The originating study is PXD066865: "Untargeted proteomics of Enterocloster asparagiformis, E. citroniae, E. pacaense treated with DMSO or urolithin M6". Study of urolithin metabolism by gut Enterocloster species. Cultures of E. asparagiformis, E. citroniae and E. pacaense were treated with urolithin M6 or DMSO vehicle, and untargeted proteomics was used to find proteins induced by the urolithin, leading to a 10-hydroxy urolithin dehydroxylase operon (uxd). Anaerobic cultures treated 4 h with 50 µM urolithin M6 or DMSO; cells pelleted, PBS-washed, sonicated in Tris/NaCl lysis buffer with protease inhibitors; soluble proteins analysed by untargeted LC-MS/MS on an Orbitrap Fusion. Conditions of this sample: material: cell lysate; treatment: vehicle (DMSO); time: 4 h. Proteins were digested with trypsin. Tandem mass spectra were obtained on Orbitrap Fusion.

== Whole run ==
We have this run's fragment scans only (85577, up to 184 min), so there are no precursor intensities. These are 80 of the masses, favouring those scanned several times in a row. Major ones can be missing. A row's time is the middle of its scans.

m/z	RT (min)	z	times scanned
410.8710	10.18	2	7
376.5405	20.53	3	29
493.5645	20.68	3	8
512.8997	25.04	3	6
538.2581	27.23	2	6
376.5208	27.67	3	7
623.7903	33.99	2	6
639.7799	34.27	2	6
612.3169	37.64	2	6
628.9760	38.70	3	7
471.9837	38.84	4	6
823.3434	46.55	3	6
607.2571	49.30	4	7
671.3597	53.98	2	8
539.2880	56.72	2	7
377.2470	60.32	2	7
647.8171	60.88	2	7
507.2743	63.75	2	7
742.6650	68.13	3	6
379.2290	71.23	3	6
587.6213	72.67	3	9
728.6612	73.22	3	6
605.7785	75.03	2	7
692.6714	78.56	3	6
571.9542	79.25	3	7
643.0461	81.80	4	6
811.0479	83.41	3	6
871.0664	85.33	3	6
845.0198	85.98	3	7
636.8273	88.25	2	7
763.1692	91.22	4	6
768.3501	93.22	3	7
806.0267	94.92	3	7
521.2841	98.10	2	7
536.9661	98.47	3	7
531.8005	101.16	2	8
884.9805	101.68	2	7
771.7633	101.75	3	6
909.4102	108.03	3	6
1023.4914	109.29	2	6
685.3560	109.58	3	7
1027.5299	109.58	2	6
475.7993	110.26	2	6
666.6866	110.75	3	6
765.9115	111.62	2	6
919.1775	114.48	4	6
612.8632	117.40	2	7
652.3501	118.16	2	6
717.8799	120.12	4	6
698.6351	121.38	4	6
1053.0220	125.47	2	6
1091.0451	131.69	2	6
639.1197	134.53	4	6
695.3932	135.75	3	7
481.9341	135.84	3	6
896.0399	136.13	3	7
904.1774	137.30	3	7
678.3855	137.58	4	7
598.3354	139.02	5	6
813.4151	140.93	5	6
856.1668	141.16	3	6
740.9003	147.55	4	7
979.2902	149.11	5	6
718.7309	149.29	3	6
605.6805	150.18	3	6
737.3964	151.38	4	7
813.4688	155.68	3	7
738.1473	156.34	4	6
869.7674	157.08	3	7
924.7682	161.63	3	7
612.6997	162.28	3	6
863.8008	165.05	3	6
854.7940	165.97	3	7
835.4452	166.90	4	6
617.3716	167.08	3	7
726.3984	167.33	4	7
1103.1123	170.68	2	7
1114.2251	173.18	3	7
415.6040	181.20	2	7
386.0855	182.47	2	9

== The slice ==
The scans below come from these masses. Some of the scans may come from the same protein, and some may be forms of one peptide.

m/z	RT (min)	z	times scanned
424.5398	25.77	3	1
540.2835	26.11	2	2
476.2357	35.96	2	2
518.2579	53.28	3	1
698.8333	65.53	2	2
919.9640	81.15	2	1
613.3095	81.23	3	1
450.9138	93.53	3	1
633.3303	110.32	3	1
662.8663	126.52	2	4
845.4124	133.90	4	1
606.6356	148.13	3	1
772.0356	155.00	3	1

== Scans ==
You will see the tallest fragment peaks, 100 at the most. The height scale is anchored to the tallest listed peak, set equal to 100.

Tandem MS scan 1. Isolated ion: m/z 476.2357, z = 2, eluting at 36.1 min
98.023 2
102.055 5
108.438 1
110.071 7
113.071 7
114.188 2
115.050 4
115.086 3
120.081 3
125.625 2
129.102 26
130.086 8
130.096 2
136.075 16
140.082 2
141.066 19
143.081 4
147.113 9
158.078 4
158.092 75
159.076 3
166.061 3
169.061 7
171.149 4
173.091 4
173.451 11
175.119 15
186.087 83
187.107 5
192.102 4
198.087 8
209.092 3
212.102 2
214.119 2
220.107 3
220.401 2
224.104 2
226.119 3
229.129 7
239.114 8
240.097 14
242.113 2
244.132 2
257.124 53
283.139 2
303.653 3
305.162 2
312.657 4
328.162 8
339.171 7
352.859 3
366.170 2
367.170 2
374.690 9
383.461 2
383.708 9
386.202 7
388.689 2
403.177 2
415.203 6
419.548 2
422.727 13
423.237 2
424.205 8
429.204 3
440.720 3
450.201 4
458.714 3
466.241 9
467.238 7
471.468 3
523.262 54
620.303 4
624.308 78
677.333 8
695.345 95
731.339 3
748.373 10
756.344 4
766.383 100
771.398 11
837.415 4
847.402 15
Best hit: NAAATGGSFR (0.99)
Source protein: a variant or close relative of Knotted carbamoyltransferase YgeW (ABID13_000763, A0ABV2FT14, Enterocloster citroniae)
Labelled peaks: 175.119 -> y1, 466.241 -> y4, 523.262 -> y5, 624.308 -> y6, 312.657 -> y6++, 695.345 -> y7, 766.383 -> y8, 837.415 -> y9, 186.087 -> b2, 257.124 -> b3, 328.162 -> b4, 429.204 -> b5, 305.162 -> y2-NH3, 303.653 -> y6-H2O++, 677.333 -> y7-H2O, 339.171 -> y7-H2O++, 748.373 -> y8-H2O, 374.690 -> y8-H2O++, 169.061 -> b2-NH3, 239.114 -> b3-H2O, 240.097 -> b3-NH3, 158.092 -> a2, 229.129 -> a3, 115.050 -> internal-GG, 115.086 -> internal-AA-CO, 141.066 -> internal-TG-H2O, 143.081 -> internal-AA, 159.076 -> internal-TG, 173.091 -> internal-AT, 214.119 -> internal-AAA, 120.081 -> Imm-F

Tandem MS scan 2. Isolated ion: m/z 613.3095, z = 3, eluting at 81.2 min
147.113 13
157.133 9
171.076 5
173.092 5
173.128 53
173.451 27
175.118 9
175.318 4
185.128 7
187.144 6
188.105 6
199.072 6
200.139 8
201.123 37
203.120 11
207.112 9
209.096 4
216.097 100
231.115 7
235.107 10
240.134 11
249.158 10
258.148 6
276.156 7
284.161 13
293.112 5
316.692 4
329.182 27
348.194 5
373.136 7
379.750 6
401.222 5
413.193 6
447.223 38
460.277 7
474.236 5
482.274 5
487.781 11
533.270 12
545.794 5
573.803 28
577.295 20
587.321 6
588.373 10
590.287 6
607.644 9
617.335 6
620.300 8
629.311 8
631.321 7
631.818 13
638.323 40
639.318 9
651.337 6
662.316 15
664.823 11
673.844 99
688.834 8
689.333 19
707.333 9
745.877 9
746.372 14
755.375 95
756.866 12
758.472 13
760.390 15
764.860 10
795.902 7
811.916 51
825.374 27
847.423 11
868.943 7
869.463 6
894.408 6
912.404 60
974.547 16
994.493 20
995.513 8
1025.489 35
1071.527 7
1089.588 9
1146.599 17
Best hit: TNLYAEGDSEGIKALEK (0.99)
Source protein: a variant or close relative of Knotted carbamoyltransferase YgeW (ABID13_000763, A0ABV2FT14, Enterocloster citroniae)
Labelled peaks: 147.113 -> y1, 276.156 -> y2, 460.277 -> y4, 588.373 -> y5, 758.472 -> y7, 974.547 -> y9, 487.781 -> y9++, 1089.588 -> y10, 1146.599 -> y11, 573.803 -> y11++, 638.323 -> y12++, 673.844 -> y13++, 755.375 -> y14++, 811.916 -> y15++, 868.943 -> y16++, 216.097 -> b2, 329.182 -> b3, 258.148 -> y2-H2O, 629.311 -> y12-H2O++, 746.372 -> y14-H2O++, 199.072 -> b2-NH3, 474.236 -> b4-H2O, 188.105 -> a2, 607.644 -> precursor-NH3+++, 157.133 -> internal-AL-CO, 185.128 -> internal-AL, 200.139 -> internal-KA, 207.112 -> internal-YA-CO, 235.107 -> internal-YA, 348.194 -> internal-LYA, 373.136 -> internal-AEGD

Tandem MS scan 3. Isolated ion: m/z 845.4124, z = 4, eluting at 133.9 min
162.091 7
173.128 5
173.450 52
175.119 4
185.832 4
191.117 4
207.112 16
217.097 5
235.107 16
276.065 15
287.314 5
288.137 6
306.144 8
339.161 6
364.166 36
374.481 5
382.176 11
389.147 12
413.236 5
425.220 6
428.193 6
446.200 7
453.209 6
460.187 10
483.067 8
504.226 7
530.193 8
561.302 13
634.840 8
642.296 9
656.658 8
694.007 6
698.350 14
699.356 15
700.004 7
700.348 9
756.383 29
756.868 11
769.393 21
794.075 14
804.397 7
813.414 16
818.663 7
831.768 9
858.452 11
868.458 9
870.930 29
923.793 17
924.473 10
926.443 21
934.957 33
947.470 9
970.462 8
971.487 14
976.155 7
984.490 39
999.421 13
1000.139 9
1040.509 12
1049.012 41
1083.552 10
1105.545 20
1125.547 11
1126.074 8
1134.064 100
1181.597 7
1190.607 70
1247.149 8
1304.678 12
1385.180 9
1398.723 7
Best hit: FSFASAC[+58.0055]NLLGLEVQDLDEGKSQVAHGETVR (0.90)
Source protein: Knotted carbamoyltransferase YgeW (ABID13_000763, A0ABV2FT14, Enterocloster citroniae)
Labelled peaks: 175.119 -> y1, 561.302 -> y5, 698.350 -> y6, 769.393 -> y7, 868.458 -> y8, 1083.552 -> y10, 634.840 -> y12++, 699.356 -> y13++, 756.868 -> y14++, 813.414 -> y15++, 870.930 -> y16++, 934.957 -> y17++, 984.490 -> y18++, 656.658 -> y18+++, 1049.012 -> y19++, 1105.545 -> y20++, 1134.064 -> y21++, 756.383 -> y21+++, 1190.607 -> y22++, 794.075 -> y22+++, 1247.149 -> y23++, 831.768 -> y23+++, 976.155 -> y27+++, 235.107 -> b2, 382.176 -> b3, 453.209 -> b4, 999.421 -> b9, 926.443 -> y17-NH3++, 1040.509 -> y19-NH3++, 1125.547 -> y21-NH3++, 1181.597 -> y22-H2O++, 217.097 -> b2-H2O, 364.166 -> b3-H2O, 207.112 -> a2, 425.220 -> a4, 276.065 -> internal-C[+58.0055]N, 306.144 -> internal-SFA, 389.147 -> internal-C[+58.0055]NL, 413.236 -> internal-LGLE, 460.187 -> internal-AC[+58.0055]NL

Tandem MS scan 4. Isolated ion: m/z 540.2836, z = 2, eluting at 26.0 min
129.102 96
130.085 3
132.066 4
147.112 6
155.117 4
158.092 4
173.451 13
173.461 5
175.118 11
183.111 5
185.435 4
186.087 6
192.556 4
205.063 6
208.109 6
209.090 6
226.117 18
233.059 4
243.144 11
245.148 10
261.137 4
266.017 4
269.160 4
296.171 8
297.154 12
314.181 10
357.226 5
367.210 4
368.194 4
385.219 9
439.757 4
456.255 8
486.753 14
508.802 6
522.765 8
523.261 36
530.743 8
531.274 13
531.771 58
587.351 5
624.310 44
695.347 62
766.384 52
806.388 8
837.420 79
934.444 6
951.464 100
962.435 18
Relative to scan 1, the neutral mass is about 128.10 Da heavier. Shared peaks include scan 1's y1, y5, y6, y7, y8 and y9. Moved by the same mass: scan 1's b2 to 314.181 (b3 here), b3 to 385.219 (b4 here), b4 to 456.255 (b5 here).
Best hit: KNAAATGGSFR (0.99)
Source protein: a variant or close relative of Knotted carbamoyltransferase YgeW (ABID13_000763, A0ABV2FT14, Enterocloster citroniae)
Labelled peaks: 175.118 -> y1, 523.261 -> y5, 624.310 -> y6, 695.347 -> y7, 766.384 -> y8, 837.420 -> y9, 951.464 -> y10, 243.144 -> b2, 314.181 -> b3, 385.219 -> b4, 456.255 -> b5, 158.092 -> y1-NH3, 934.444 -> y10-NH3, 226.117 -> b2-NH3, 296.171 -> b3-H2O, 297.154 -> b3-NH3, 367.210 -> b4-H2O, 368.194 -> b4-NH3, 357.226 -> a4, 531.274 -> precursor-H2O++, 531.771 -> precursor-NH3++, 186.087 -> internal-NA

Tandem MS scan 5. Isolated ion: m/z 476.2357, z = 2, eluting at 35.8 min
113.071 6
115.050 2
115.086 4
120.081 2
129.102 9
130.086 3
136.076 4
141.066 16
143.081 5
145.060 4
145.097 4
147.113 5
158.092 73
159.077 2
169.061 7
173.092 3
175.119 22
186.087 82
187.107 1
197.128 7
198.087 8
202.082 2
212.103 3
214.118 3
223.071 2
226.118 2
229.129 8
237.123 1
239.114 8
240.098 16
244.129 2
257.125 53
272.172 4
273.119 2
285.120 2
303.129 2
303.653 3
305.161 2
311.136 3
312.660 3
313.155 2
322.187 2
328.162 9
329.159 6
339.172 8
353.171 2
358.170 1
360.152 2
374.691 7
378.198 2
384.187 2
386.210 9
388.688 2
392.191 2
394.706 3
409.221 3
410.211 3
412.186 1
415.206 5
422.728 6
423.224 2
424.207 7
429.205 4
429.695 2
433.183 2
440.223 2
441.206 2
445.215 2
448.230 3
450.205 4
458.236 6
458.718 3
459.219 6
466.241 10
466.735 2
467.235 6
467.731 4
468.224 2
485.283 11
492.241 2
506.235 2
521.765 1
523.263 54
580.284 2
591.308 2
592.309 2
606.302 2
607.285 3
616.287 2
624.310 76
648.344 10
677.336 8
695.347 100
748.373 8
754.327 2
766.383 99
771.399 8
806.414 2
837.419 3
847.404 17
Same precursor as scan 1 and at about the same time. Shared peaks include scan 1's y1, y4, y5, y6, y6++, y7, y8 and y9.
Best hit: NAAATGGSFR (0.99)
Source protein: a variant or close relative of Knotted carbamoyltransferase YgeW (ABID13_000763, A0ABV2FT14, Enterocloster citroniae)
Labelled peaks: 175.119 -> y1, 322.187 -> y2, 409.221 -> y3, 466.241 -> y4, 523.263 -> y5, 624.310 -> y6, 312.660 -> y6++, 695.347 -> y7, 766.383 -> y8, 837.419 -> y9, 186.087 -> b2, 257.125 -> b3, 328.162 -> b4, 429.205 -> b5, 305.161 -> y2-NH3, 392.191 -> y3-NH3, 448.230 -> y4-H2O, 506.235 -> y5-NH3, 606.302 -> y6-H2O, 607.285 -> y6-NH3, 303.653 -> y6-H2O++, 677.336 -> y7-H2O, 339.172 -> y7-H2O++, 748.373 -> y8-H2O, 374.691 -> y8-H2O++, 410.211 -> y9-H2O++, 169.061 -> b2-NH3, 239.114 -> b3-H2O, 240.098 -> b3-NH3, 311.136 -> b4-NH3, 412.186 -> b5-NH3, 468.224 -> b6-H2O, 158.092 -> a2, 229.129 -> a3, 467.235 -> precursor-H2O++, 115.050 -> internal-GG, 115.086 -> internal-AA-CO, 141.066 -> internal-TG-H2O, 143.081 -> internal-AA, 145.097 -> internal-AT-CO, 159.077 -> internal-TG, 173.092 -> internal-AT, 214.118 -> internal-AAA, 226.118 -> internal-AAT-H2O, 244.129 -> internal-AAT, 120.081 -> Imm-F
Likely co-fragmented peptide: SGGTYVNPR, charge 2, m/z 475.74; its peaks: 145.060 -> b2, 202.082 -> b3, 272.172 -> y2, 303.129 -> b4, 485.283 -> y4, 648.344 -> y5, 806.414 -> y7

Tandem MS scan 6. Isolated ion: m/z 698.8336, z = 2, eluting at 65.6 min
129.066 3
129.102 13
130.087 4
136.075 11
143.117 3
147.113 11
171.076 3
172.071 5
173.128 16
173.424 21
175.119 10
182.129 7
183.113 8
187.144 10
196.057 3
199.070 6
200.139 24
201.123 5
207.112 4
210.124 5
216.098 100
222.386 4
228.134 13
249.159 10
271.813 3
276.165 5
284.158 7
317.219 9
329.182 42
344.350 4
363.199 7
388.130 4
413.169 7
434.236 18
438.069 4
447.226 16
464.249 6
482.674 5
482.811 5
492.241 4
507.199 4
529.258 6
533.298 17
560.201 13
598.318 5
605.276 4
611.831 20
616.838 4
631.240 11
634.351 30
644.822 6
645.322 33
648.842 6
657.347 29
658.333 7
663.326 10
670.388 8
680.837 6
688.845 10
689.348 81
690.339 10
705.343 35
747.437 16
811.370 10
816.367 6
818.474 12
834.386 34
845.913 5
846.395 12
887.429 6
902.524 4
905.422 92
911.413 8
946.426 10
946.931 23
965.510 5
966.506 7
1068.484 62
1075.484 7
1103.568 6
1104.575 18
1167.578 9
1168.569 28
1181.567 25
Against scan 2, this peptide measures about 441.25 Da lighter. Shared peaks include scan 2's b2, b3 and y1. Moved by the same mass: that scan's y7 to 317.219 (y3 here), y9 to 533.298 (y5 here), y11 to 705.343 (y7 here).
Best hit: TNLYAEGDSEGIK (0.99)
Source protein: a variant or close relative of Knotted carbamoyltransferase YgeW (ABID13_000763, A0ABV2FT14, Enterocloster citroniae)
Labelled peaks: 147.113 -> y1, 317.219 -> y3, 533.298 -> y5, 705.343 -> y7, 834.386 -> y8, 905.422 -> y9, 1068.484 -> y10, 1181.567 -> y11, 216.098 -> b2, 329.182 -> b3, 492.241 -> b4, 129.102 -> y1-H2O, 130.087 -> y1-NH3, 816.367 -> y8-H2O, 199.070 -> b2-NH3, 464.249 -> a4, 136.075 -> Imm-Y

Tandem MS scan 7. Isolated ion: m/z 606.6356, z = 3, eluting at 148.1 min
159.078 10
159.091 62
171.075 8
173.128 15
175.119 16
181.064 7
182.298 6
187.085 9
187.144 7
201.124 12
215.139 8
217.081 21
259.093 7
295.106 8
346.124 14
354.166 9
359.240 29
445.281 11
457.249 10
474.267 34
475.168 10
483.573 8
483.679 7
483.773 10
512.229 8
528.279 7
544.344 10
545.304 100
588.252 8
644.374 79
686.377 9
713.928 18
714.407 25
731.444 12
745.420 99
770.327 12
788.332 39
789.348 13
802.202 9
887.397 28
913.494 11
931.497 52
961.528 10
Best hit: TDEELEAVWTVADALR (0.99)
Source protein: Knotted carbamoyltransferase YgeW (ABID13_000763, A0ABV2FT14, Enterocloster citroniae)
Labelled peaks: 175.119 -> y1, 359.240 -> y3, 474.267 -> y4, 545.304 -> y5, 644.374 -> y6, 745.420 -> y7, 931.497 -> y8, 217.081 -> b2, 346.124 -> b3, 475.168 -> b4, 588.252 -> b5, 788.332 -> b7, 887.397 -> b8, 528.279 -> y5-NH3, 913.494 -> y8-H2O, 770.327 -> b7-H2O, 173.128 -> internal-TV-CO, 201.124 -> internal-TV, 259.093 -> internal-EE, 159.091 -> Imm-W

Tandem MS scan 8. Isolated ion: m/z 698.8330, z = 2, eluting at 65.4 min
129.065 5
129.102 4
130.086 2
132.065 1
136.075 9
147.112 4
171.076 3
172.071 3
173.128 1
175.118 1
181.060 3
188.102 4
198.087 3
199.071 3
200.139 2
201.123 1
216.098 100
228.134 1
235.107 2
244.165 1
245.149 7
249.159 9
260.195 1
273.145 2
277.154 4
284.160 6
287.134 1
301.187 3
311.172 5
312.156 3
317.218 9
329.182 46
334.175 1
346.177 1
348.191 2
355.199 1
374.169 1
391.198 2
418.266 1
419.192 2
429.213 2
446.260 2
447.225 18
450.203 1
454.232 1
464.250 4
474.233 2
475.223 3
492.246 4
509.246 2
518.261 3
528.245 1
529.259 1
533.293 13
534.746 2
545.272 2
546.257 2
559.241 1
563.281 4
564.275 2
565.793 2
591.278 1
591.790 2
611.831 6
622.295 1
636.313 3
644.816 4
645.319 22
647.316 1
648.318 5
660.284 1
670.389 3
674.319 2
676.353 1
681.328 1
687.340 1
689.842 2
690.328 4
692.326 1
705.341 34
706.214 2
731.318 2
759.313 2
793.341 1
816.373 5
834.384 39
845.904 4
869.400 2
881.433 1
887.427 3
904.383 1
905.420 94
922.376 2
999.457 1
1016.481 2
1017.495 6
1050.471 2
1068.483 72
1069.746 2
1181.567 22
The same precursor as scan 6 and at about the same time. Recurring here: that scan's y1, y3, y5, y7, y8, y9, y10 and y11.
Best hit: TNLYAEGDSEGIK (0.99)
Source protein: a variant or close relative of Knotted carbamoyltransferase YgeW (ABID13_000763, A0ABV2FT14, Enterocloster citroniae)
Labelled peaks: 147.112 -> y1, 260.195 -> y2, 317.218 -> y3, 446.260 -> y4, 533.293 -> y5, 648.318 -> y6, 705.341 -> y7, 834.384 -> y8, 905.420 -> y9, 1068.483 -> y10, 534.746 -> y10++, 1181.567 -> y11, 216.098 -> b2, 329.182 -> b3, 492.246 -> b4, 563.281 -> b5, 692.326 -> b6, 129.102 -> y1-H2O, 130.086 -> y1-NH3, 816.373 -> y8-H2O, 1050.471 -> y10-H2O, 198.087 -> b2-H2O, 199.071 -> b2-NH3, 311.172 -> b3-H2O, 312.156 -> b3-NH3, 474.233 -> b4-H2O, 475.223 -> b4-NH3, 545.272 -> b5-H2O, 546.257 -> b5-NH3, 674.319 -> b6-H2O, 188.102 -> a2, 301.187 -> a3, 464.250 -> a4, 200.139 -> internal-NL-CO, 228.134 -> internal-NL, 235.107 -> internal-YA, 249.159 -> internal-LY-CO, 277.154 -> internal-LY, 348.191 -> internal-LYA, 391.198 -> internal-NLY, 136.075 -> Imm-Y

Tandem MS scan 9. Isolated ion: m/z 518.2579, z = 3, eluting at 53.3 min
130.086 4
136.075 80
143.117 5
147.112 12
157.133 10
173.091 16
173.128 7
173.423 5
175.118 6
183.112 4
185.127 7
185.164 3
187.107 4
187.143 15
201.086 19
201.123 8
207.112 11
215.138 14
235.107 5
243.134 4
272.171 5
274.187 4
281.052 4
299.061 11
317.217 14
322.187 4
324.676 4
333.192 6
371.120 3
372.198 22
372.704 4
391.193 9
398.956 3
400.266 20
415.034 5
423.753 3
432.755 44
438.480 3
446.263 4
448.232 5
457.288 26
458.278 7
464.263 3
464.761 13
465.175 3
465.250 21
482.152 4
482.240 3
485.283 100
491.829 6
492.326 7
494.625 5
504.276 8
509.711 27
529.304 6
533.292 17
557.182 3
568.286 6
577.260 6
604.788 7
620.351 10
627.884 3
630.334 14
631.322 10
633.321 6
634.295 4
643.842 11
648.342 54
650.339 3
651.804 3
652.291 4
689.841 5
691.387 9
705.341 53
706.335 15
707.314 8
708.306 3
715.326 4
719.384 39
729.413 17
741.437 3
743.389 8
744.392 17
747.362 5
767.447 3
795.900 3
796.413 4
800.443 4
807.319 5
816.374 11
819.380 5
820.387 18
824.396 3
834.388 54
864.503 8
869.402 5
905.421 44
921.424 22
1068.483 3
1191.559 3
Against scan 6, this peptide measures about 156.10 Da heavier. The peaks in common include that scan's y1, y3, y5, y7, y8, y9 and y10. Moved by the same mass: scan 6's b2 to 372.198 (b3 here), b3 to 485.283 (b4 here), b4 to 648.342 (b5 here).
Best hit: RTNLYAEGDSEGIK (0.99)
Source protein: a variant or close relative of Knotted carbamoyltransferase YgeW (ABID13_000763, A0ABV2FT14, Enterocloster citroniae)
Labelled peaks: 147.112 -> y1, 317.217 -> y3, 446.263 -> y4, 533.292 -> y5, 705.341 -> y7, 834.388 -> y8, 905.421 -> y9, 1068.483 -> y10, 372.198 -> b3, 485.283 -> b4, 648.342 -> b5, 324.676 -> b5++, 719.384 -> b6, 130.086 -> y1-NH3, 816.374 -> y8-H2O, 630.334 -> b5-H2O, 631.322 -> b5-NH3, 457.288 -> a4, 620.351 -> a5, 691.387 -> a6, 173.091 -> internal-AE-CO, 201.086 -> internal-AE, 207.112 -> internal-YA-CO, 235.107 -> internal-YA, 136.075 -> Imm-Y

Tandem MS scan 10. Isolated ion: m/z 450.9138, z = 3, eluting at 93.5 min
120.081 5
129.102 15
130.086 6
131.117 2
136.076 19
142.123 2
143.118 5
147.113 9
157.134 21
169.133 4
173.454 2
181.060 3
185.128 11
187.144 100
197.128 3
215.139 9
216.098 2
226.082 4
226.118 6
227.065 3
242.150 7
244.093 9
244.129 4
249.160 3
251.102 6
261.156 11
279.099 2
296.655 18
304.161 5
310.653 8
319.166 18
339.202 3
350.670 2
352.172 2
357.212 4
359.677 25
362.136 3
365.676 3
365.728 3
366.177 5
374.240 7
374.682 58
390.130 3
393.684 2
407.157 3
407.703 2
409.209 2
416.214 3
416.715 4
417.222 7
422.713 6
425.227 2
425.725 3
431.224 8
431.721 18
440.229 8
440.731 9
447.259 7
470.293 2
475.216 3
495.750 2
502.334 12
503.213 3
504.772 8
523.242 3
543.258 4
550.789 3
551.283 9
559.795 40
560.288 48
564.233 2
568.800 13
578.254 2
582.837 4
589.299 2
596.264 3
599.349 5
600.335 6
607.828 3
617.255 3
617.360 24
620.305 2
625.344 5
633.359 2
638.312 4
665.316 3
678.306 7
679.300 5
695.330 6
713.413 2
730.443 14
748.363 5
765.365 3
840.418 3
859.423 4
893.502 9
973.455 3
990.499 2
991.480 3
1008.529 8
Best hit: TLQDYIDKLNK (0.99)
Source protein: Knotted carbamoyltransferase YgeW (ABID13_000763, A0ABV2FT14, Enterocloster citroniae)
Labelled peaks: 147.113 -> y1, 261.156 -> y2, 374.240 -> y3, 502.334 -> y4, 617.360 -> y5, 730.443 -> y6, 365.728 -> y6++, 893.502 -> y7, 447.259 -> y7++, 1008.529 -> y8, 504.772 -> y8++, 568.800 -> y9++, 625.344 -> y10++, 215.139 -> b2, 129.102 -> y1-H2O, 130.086 -> y1-NH3, 244.129 -> y2-NH3, 357.212 -> y3-NH3, 599.349 -> y5-H2O, 600.335 -> y5-NH3, 713.413 -> y6-NH3, 559.795 -> y9-H2O++, 560.288 -> y9-NH3++, 197.128 -> b2-H2O, 187.144 -> a2, 216.098 -> internal-QD-CO, 242.150 -> internal-LQ, 244.093 -> internal-QD, 251.102 -> internal-DY-CO, 279.099 -> internal-DY, 407.157 -> internal-QDY, 470.293 -> internal-IDKL, 136.076 -> Imm-Y

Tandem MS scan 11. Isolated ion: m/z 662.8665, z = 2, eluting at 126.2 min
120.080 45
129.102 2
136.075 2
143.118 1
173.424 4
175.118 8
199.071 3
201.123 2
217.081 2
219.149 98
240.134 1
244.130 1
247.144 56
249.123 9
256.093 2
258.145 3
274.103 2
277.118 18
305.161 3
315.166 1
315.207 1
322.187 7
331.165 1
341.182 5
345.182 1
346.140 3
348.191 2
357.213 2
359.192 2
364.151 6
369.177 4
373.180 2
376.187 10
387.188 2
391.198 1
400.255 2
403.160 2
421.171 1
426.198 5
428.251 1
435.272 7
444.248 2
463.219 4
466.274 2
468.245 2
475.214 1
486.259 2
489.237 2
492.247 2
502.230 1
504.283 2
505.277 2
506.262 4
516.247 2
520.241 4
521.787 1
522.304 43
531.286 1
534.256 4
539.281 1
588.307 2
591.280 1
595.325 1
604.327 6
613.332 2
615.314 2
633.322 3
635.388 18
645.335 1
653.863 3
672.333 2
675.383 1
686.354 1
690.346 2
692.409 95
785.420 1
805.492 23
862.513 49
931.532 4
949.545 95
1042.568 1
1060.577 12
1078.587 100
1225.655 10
Best hit: VFESGLGISLFR (0.99)
Source protein: Knotted carbamoyltransferase YgeW (ABID13_000763, A0ABV2FT14, Enterocloster citroniae)
Labelled peaks: 175.118 -> y1, 322.187 -> y2, 435.272 -> y3, 522.304 -> y4, 635.388 -> y5, 692.409 -> y6, 805.492 -> y7, 862.513 -> y8, 949.545 -> y9, 1078.587 -> y10, 1225.655 -> y11, 613.332 -> y11++, 247.144 -> b2, 376.187 -> b3, 463.219 -> b4, 520.241 -> b5, 633.322 -> b6, 690.346 -> b7, 305.161 -> y2-NH3, 505.277 -> y4-NH3, 675.383 -> y6-NH3, 931.532 -> y9-H2O, 466.274 -> y9-H2O++, 1060.577 -> y10-H2O, 531.286 -> y10-NH3++, 604.327 -> y11-H2O++, 502.230 -> b5-H2O, 615.314 -> b6-H2O, 672.333 -> b7-H2O, 785.420 -> b8-H2O, 219.149 -> a2, 348.191 -> a3, 492.247 -> a5, 653.863 -> precursor-H2O++, 199.071 -> internal-ES-H2O, 201.123 -> internal-IS, 217.081 -> internal-ES, 240.134 -> internal-SGL-H2O, 249.123 -> internal-FE-CO, 256.093 -> internal-ESG-H2O, 258.145 -> internal-SGL, 274.103 -> internal-ESG, 277.118 -> internal-FE, 315.166 -> internal-SGLG, 346.140 -> internal-FES-H2O, 364.151 -> internal-FES, 387.188 -> internal-ESGL, 421.171 -> internal-FESG, 120.080 -> Imm-F

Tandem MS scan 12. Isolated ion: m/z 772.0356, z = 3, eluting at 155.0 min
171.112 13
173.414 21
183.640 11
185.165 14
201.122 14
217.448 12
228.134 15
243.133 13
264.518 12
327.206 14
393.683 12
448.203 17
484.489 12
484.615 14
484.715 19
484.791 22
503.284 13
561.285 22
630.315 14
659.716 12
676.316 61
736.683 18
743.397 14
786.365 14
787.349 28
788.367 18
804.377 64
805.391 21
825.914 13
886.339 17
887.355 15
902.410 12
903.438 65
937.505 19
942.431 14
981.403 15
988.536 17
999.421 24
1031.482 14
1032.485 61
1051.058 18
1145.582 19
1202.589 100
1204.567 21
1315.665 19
Best hit: FSFASAC[+58.0055]NLLGLEVQDLDEGK (0.90)
Source protein: Knotted carbamoyltransferase YgeW (ABID13_000763, A0ABV2FT14, Enterocloster citroniae)
Labelled peaks: 448.203 -> y4, 561.285 -> y5, 676.316 -> y6, 804.377 -> y7, 903.438 -> y8, 1032.485 -> y9, 1145.582 -> y10, 1202.589 -> y11, 1315.665 -> y12, 886.339 -> b8, 999.421 -> b9, 786.365 -> y7-H2O, 787.349 -> y7-NH3, 393.683 -> y7-H2O++, 1031.482 -> y19-H2O++, 981.403 -> b9-H2O, 171.112 -> internal-LG, 228.134 -> internal-NL, 243.133 -> internal-LE

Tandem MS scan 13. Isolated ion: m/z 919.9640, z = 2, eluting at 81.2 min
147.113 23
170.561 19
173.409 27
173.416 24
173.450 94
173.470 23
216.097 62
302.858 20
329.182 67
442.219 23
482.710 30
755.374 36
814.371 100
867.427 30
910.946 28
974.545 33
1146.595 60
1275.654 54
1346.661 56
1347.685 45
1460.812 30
Best hit: TNLYAEGDSEGIKALEK isolated at M+1 (0.90)
Source protein: a variant or close relative of Knotted carbamoyltransferase YgeW (ABID13_000763, A0ABV2FT14, Enterocloster citroniae)
Labelled peaks: 147.113 -> y1, 974.545 -> y9, 1146.595 -> y11, 1275.654 -> y12, 1346.661 -> y13, 755.374 -> y14++, 216.097 -> b2, 329.182 -> b3, 910.946 -> precursor-NH3++

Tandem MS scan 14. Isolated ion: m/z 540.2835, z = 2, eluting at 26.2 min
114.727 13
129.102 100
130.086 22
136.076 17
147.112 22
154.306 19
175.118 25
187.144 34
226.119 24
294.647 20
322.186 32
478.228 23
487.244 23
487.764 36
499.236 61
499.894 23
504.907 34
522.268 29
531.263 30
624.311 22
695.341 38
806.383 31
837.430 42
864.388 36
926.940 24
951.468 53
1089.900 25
The same precursor as scan 4 and at about the same time. The peaks in common include that scan's y1, y6, y7, y9 and y10.
Best hit: KNAAATGGSFR (0.99)
Source protein: a variant or close relative of Knotted carbamoyltransferase YgeW (ABID13_000763, A0ABV2FT14, Enterocloster citroniae)
Labelled peaks: 175.118 -> y1, 322.186 -> y2, 624.311 -> y6, 695.341 -> y7, 837.430 -> y9, 951.468 -> y10, 226.119 -> b2-NH3

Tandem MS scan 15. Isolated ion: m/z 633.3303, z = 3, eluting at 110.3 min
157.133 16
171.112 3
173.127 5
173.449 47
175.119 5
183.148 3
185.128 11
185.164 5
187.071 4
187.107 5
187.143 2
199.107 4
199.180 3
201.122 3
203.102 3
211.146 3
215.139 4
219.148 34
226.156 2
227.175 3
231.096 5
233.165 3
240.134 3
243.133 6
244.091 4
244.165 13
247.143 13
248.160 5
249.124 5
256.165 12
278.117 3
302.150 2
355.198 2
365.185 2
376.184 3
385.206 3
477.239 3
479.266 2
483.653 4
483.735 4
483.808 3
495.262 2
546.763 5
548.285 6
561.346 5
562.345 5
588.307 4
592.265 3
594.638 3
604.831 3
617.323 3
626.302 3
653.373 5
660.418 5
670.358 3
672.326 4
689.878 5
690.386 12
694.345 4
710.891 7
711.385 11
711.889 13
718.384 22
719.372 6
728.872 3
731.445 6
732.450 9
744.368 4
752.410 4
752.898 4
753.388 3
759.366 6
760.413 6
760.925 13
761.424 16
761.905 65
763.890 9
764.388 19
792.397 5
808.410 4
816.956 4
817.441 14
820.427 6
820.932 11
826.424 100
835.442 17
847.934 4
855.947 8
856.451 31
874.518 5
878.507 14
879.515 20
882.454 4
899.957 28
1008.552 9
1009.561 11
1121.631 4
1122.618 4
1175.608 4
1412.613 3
Relative to scan 11, this peptide measures about 573.25 Da heavier. Shared peaks include that scan's b2, b3 and y1. Shifted by that mass, divided by the ion's charge: scan 11's y11++ to 899.957 (y16++ here).
Best hit: VFESGLGISLFRDNSTR (0.99)
Source protein: Knotted carbamoyltransferase YgeW (ABID13_000763, A0ABV2FT14, Enterocloster citroniae)
Labelled peaks: 175.119 -> y1, 477.239 -> y4, 592.265 -> y5, 548.285 -> y9++, 604.831 -> y10++, 689.878 -> y12++, 718.384 -> y13++, 761.905 -> y14++, 826.424 -> y15++, 899.957 -> y16++, 247.143 -> b2, 376.184 -> b3, 711.385 -> b13++, 752.898 -> y14-H2O++, 753.388 -> y14-NH3++, 672.326 -> b7-H2O, 219.148 -> a2, 711.889 -> b13++ isotope

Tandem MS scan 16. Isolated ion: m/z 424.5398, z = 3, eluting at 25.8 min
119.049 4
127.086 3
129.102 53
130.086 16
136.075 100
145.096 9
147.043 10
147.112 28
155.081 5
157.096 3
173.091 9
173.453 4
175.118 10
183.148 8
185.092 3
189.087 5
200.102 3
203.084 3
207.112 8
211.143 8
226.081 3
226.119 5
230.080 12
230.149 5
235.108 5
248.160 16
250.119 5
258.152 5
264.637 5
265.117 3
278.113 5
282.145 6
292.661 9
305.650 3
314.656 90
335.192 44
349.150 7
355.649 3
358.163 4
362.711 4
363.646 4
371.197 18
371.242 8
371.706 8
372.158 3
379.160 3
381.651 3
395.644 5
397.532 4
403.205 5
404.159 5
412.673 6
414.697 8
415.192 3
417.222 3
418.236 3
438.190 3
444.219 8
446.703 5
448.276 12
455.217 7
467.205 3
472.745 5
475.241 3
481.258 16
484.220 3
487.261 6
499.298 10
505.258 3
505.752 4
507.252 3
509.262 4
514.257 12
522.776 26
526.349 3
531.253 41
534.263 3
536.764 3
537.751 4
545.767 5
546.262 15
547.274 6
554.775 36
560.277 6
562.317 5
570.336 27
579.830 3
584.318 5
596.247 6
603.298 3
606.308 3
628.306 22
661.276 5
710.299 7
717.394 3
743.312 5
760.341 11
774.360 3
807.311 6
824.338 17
Best hit: YM[+15.9949]RENNISTK (0.99)
Source protein: Knotted carbamoyltransferase YgeW (ABID13_000763, A0ABV2FT14, Enterocloster citroniae)
Labelled peaks: 147.112 -> y1, 248.160 -> y2, 335.192 -> y3, 448.276 -> y4, 562.317 -> y5, 403.205 -> y7++, 481.258 -> y8++, 554.775 -> y9++, 467.205 -> b3, 596.247 -> b4, 710.299 -> b5, 355.649 -> b5++, 824.338 -> b6, 412.673 -> b6++, 129.102 -> y1-H2O, 130.086 -> y1-NH3, 230.149 -> y2-H2O, 472.745 -> y8-NH3++, 522.776 -> y9-CH4SO++, 545.767 -> y9-H2O++, 546.262 -> y9-NH3++, 760.341 -> b6-CH4SO, 807.311 -> b6-NH3, 404.159 -> b6-NH3++, 136.075 -> Imm-Y

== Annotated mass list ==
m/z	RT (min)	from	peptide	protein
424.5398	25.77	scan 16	YM[+15.9949]RENNISTK	Knotted carbamoyltransferase YgeW (A0ABV2FT14)
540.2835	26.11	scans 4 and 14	KNAAATGGSFR	a variant or close relative of Knotted carbamoyltransferase YgeW (A0ABV2FT14)
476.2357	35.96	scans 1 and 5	NAAATGGSFR	a variant or close relative of Knotted carbamoyltransferase YgeW (A0ABV2FT14)
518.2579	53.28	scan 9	RTNLYAEGDSEGIK	a variant or close relative of Knotted carbamoyltransferase YgeW (A0ABV2FT14)
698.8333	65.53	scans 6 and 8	TNLYAEGDSEGIK	a variant or close relative of Knotted carbamoyltransferase YgeW (A0ABV2FT14)
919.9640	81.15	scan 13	TNLYAEGDSEGIKALEK isolated at M+1	a variant or close relative of Knotted carbamoyltransferase YgeW (A0ABV2FT14)
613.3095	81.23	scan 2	TNLYAEGDSEGIKALEK	a variant or close relative of Knotted carbamoyltransferase YgeW (A0ABV2FT14)
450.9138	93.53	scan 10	TLQDYIDKLNK	Knotted carbamoyltransferase YgeW (A0ABV2FT14)
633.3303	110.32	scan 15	VFESGLGISLFRDNSTR	Knotted carbamoyltransferase YgeW (A0ABV2FT14)
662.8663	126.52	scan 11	VFESGLGISLFR	Knotted carbamoyltransferase YgeW (A0ABV2FT14)
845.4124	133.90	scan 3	FSFASAC[+58.0055]NLLGLEVQDLDEGKSQVAHGETVR	Knotted carbamoyltransferase YgeW (A0ABV2FT14)
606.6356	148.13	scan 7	TDEELEAVWTVADALR	Knotted carbamoyltransferase YgeW (A0ABV2FT14)
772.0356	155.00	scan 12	FSFASAC[+58.0055]NLLGLEVQDLDEGK	Knotted carbamoyltransferase YgeW (A0ABV2FT14)

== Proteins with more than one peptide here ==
- Scans 1, 2, 3, 4, 5, 6, 7, 8, 9, 10, 11, 12, 13, 14, 15 and 16: 12 peptides of Knotted carbamoyltransferase YgeW (ABID13_000763, A0ABV2FT14, Enterocloster citroniae) or of its close relatives.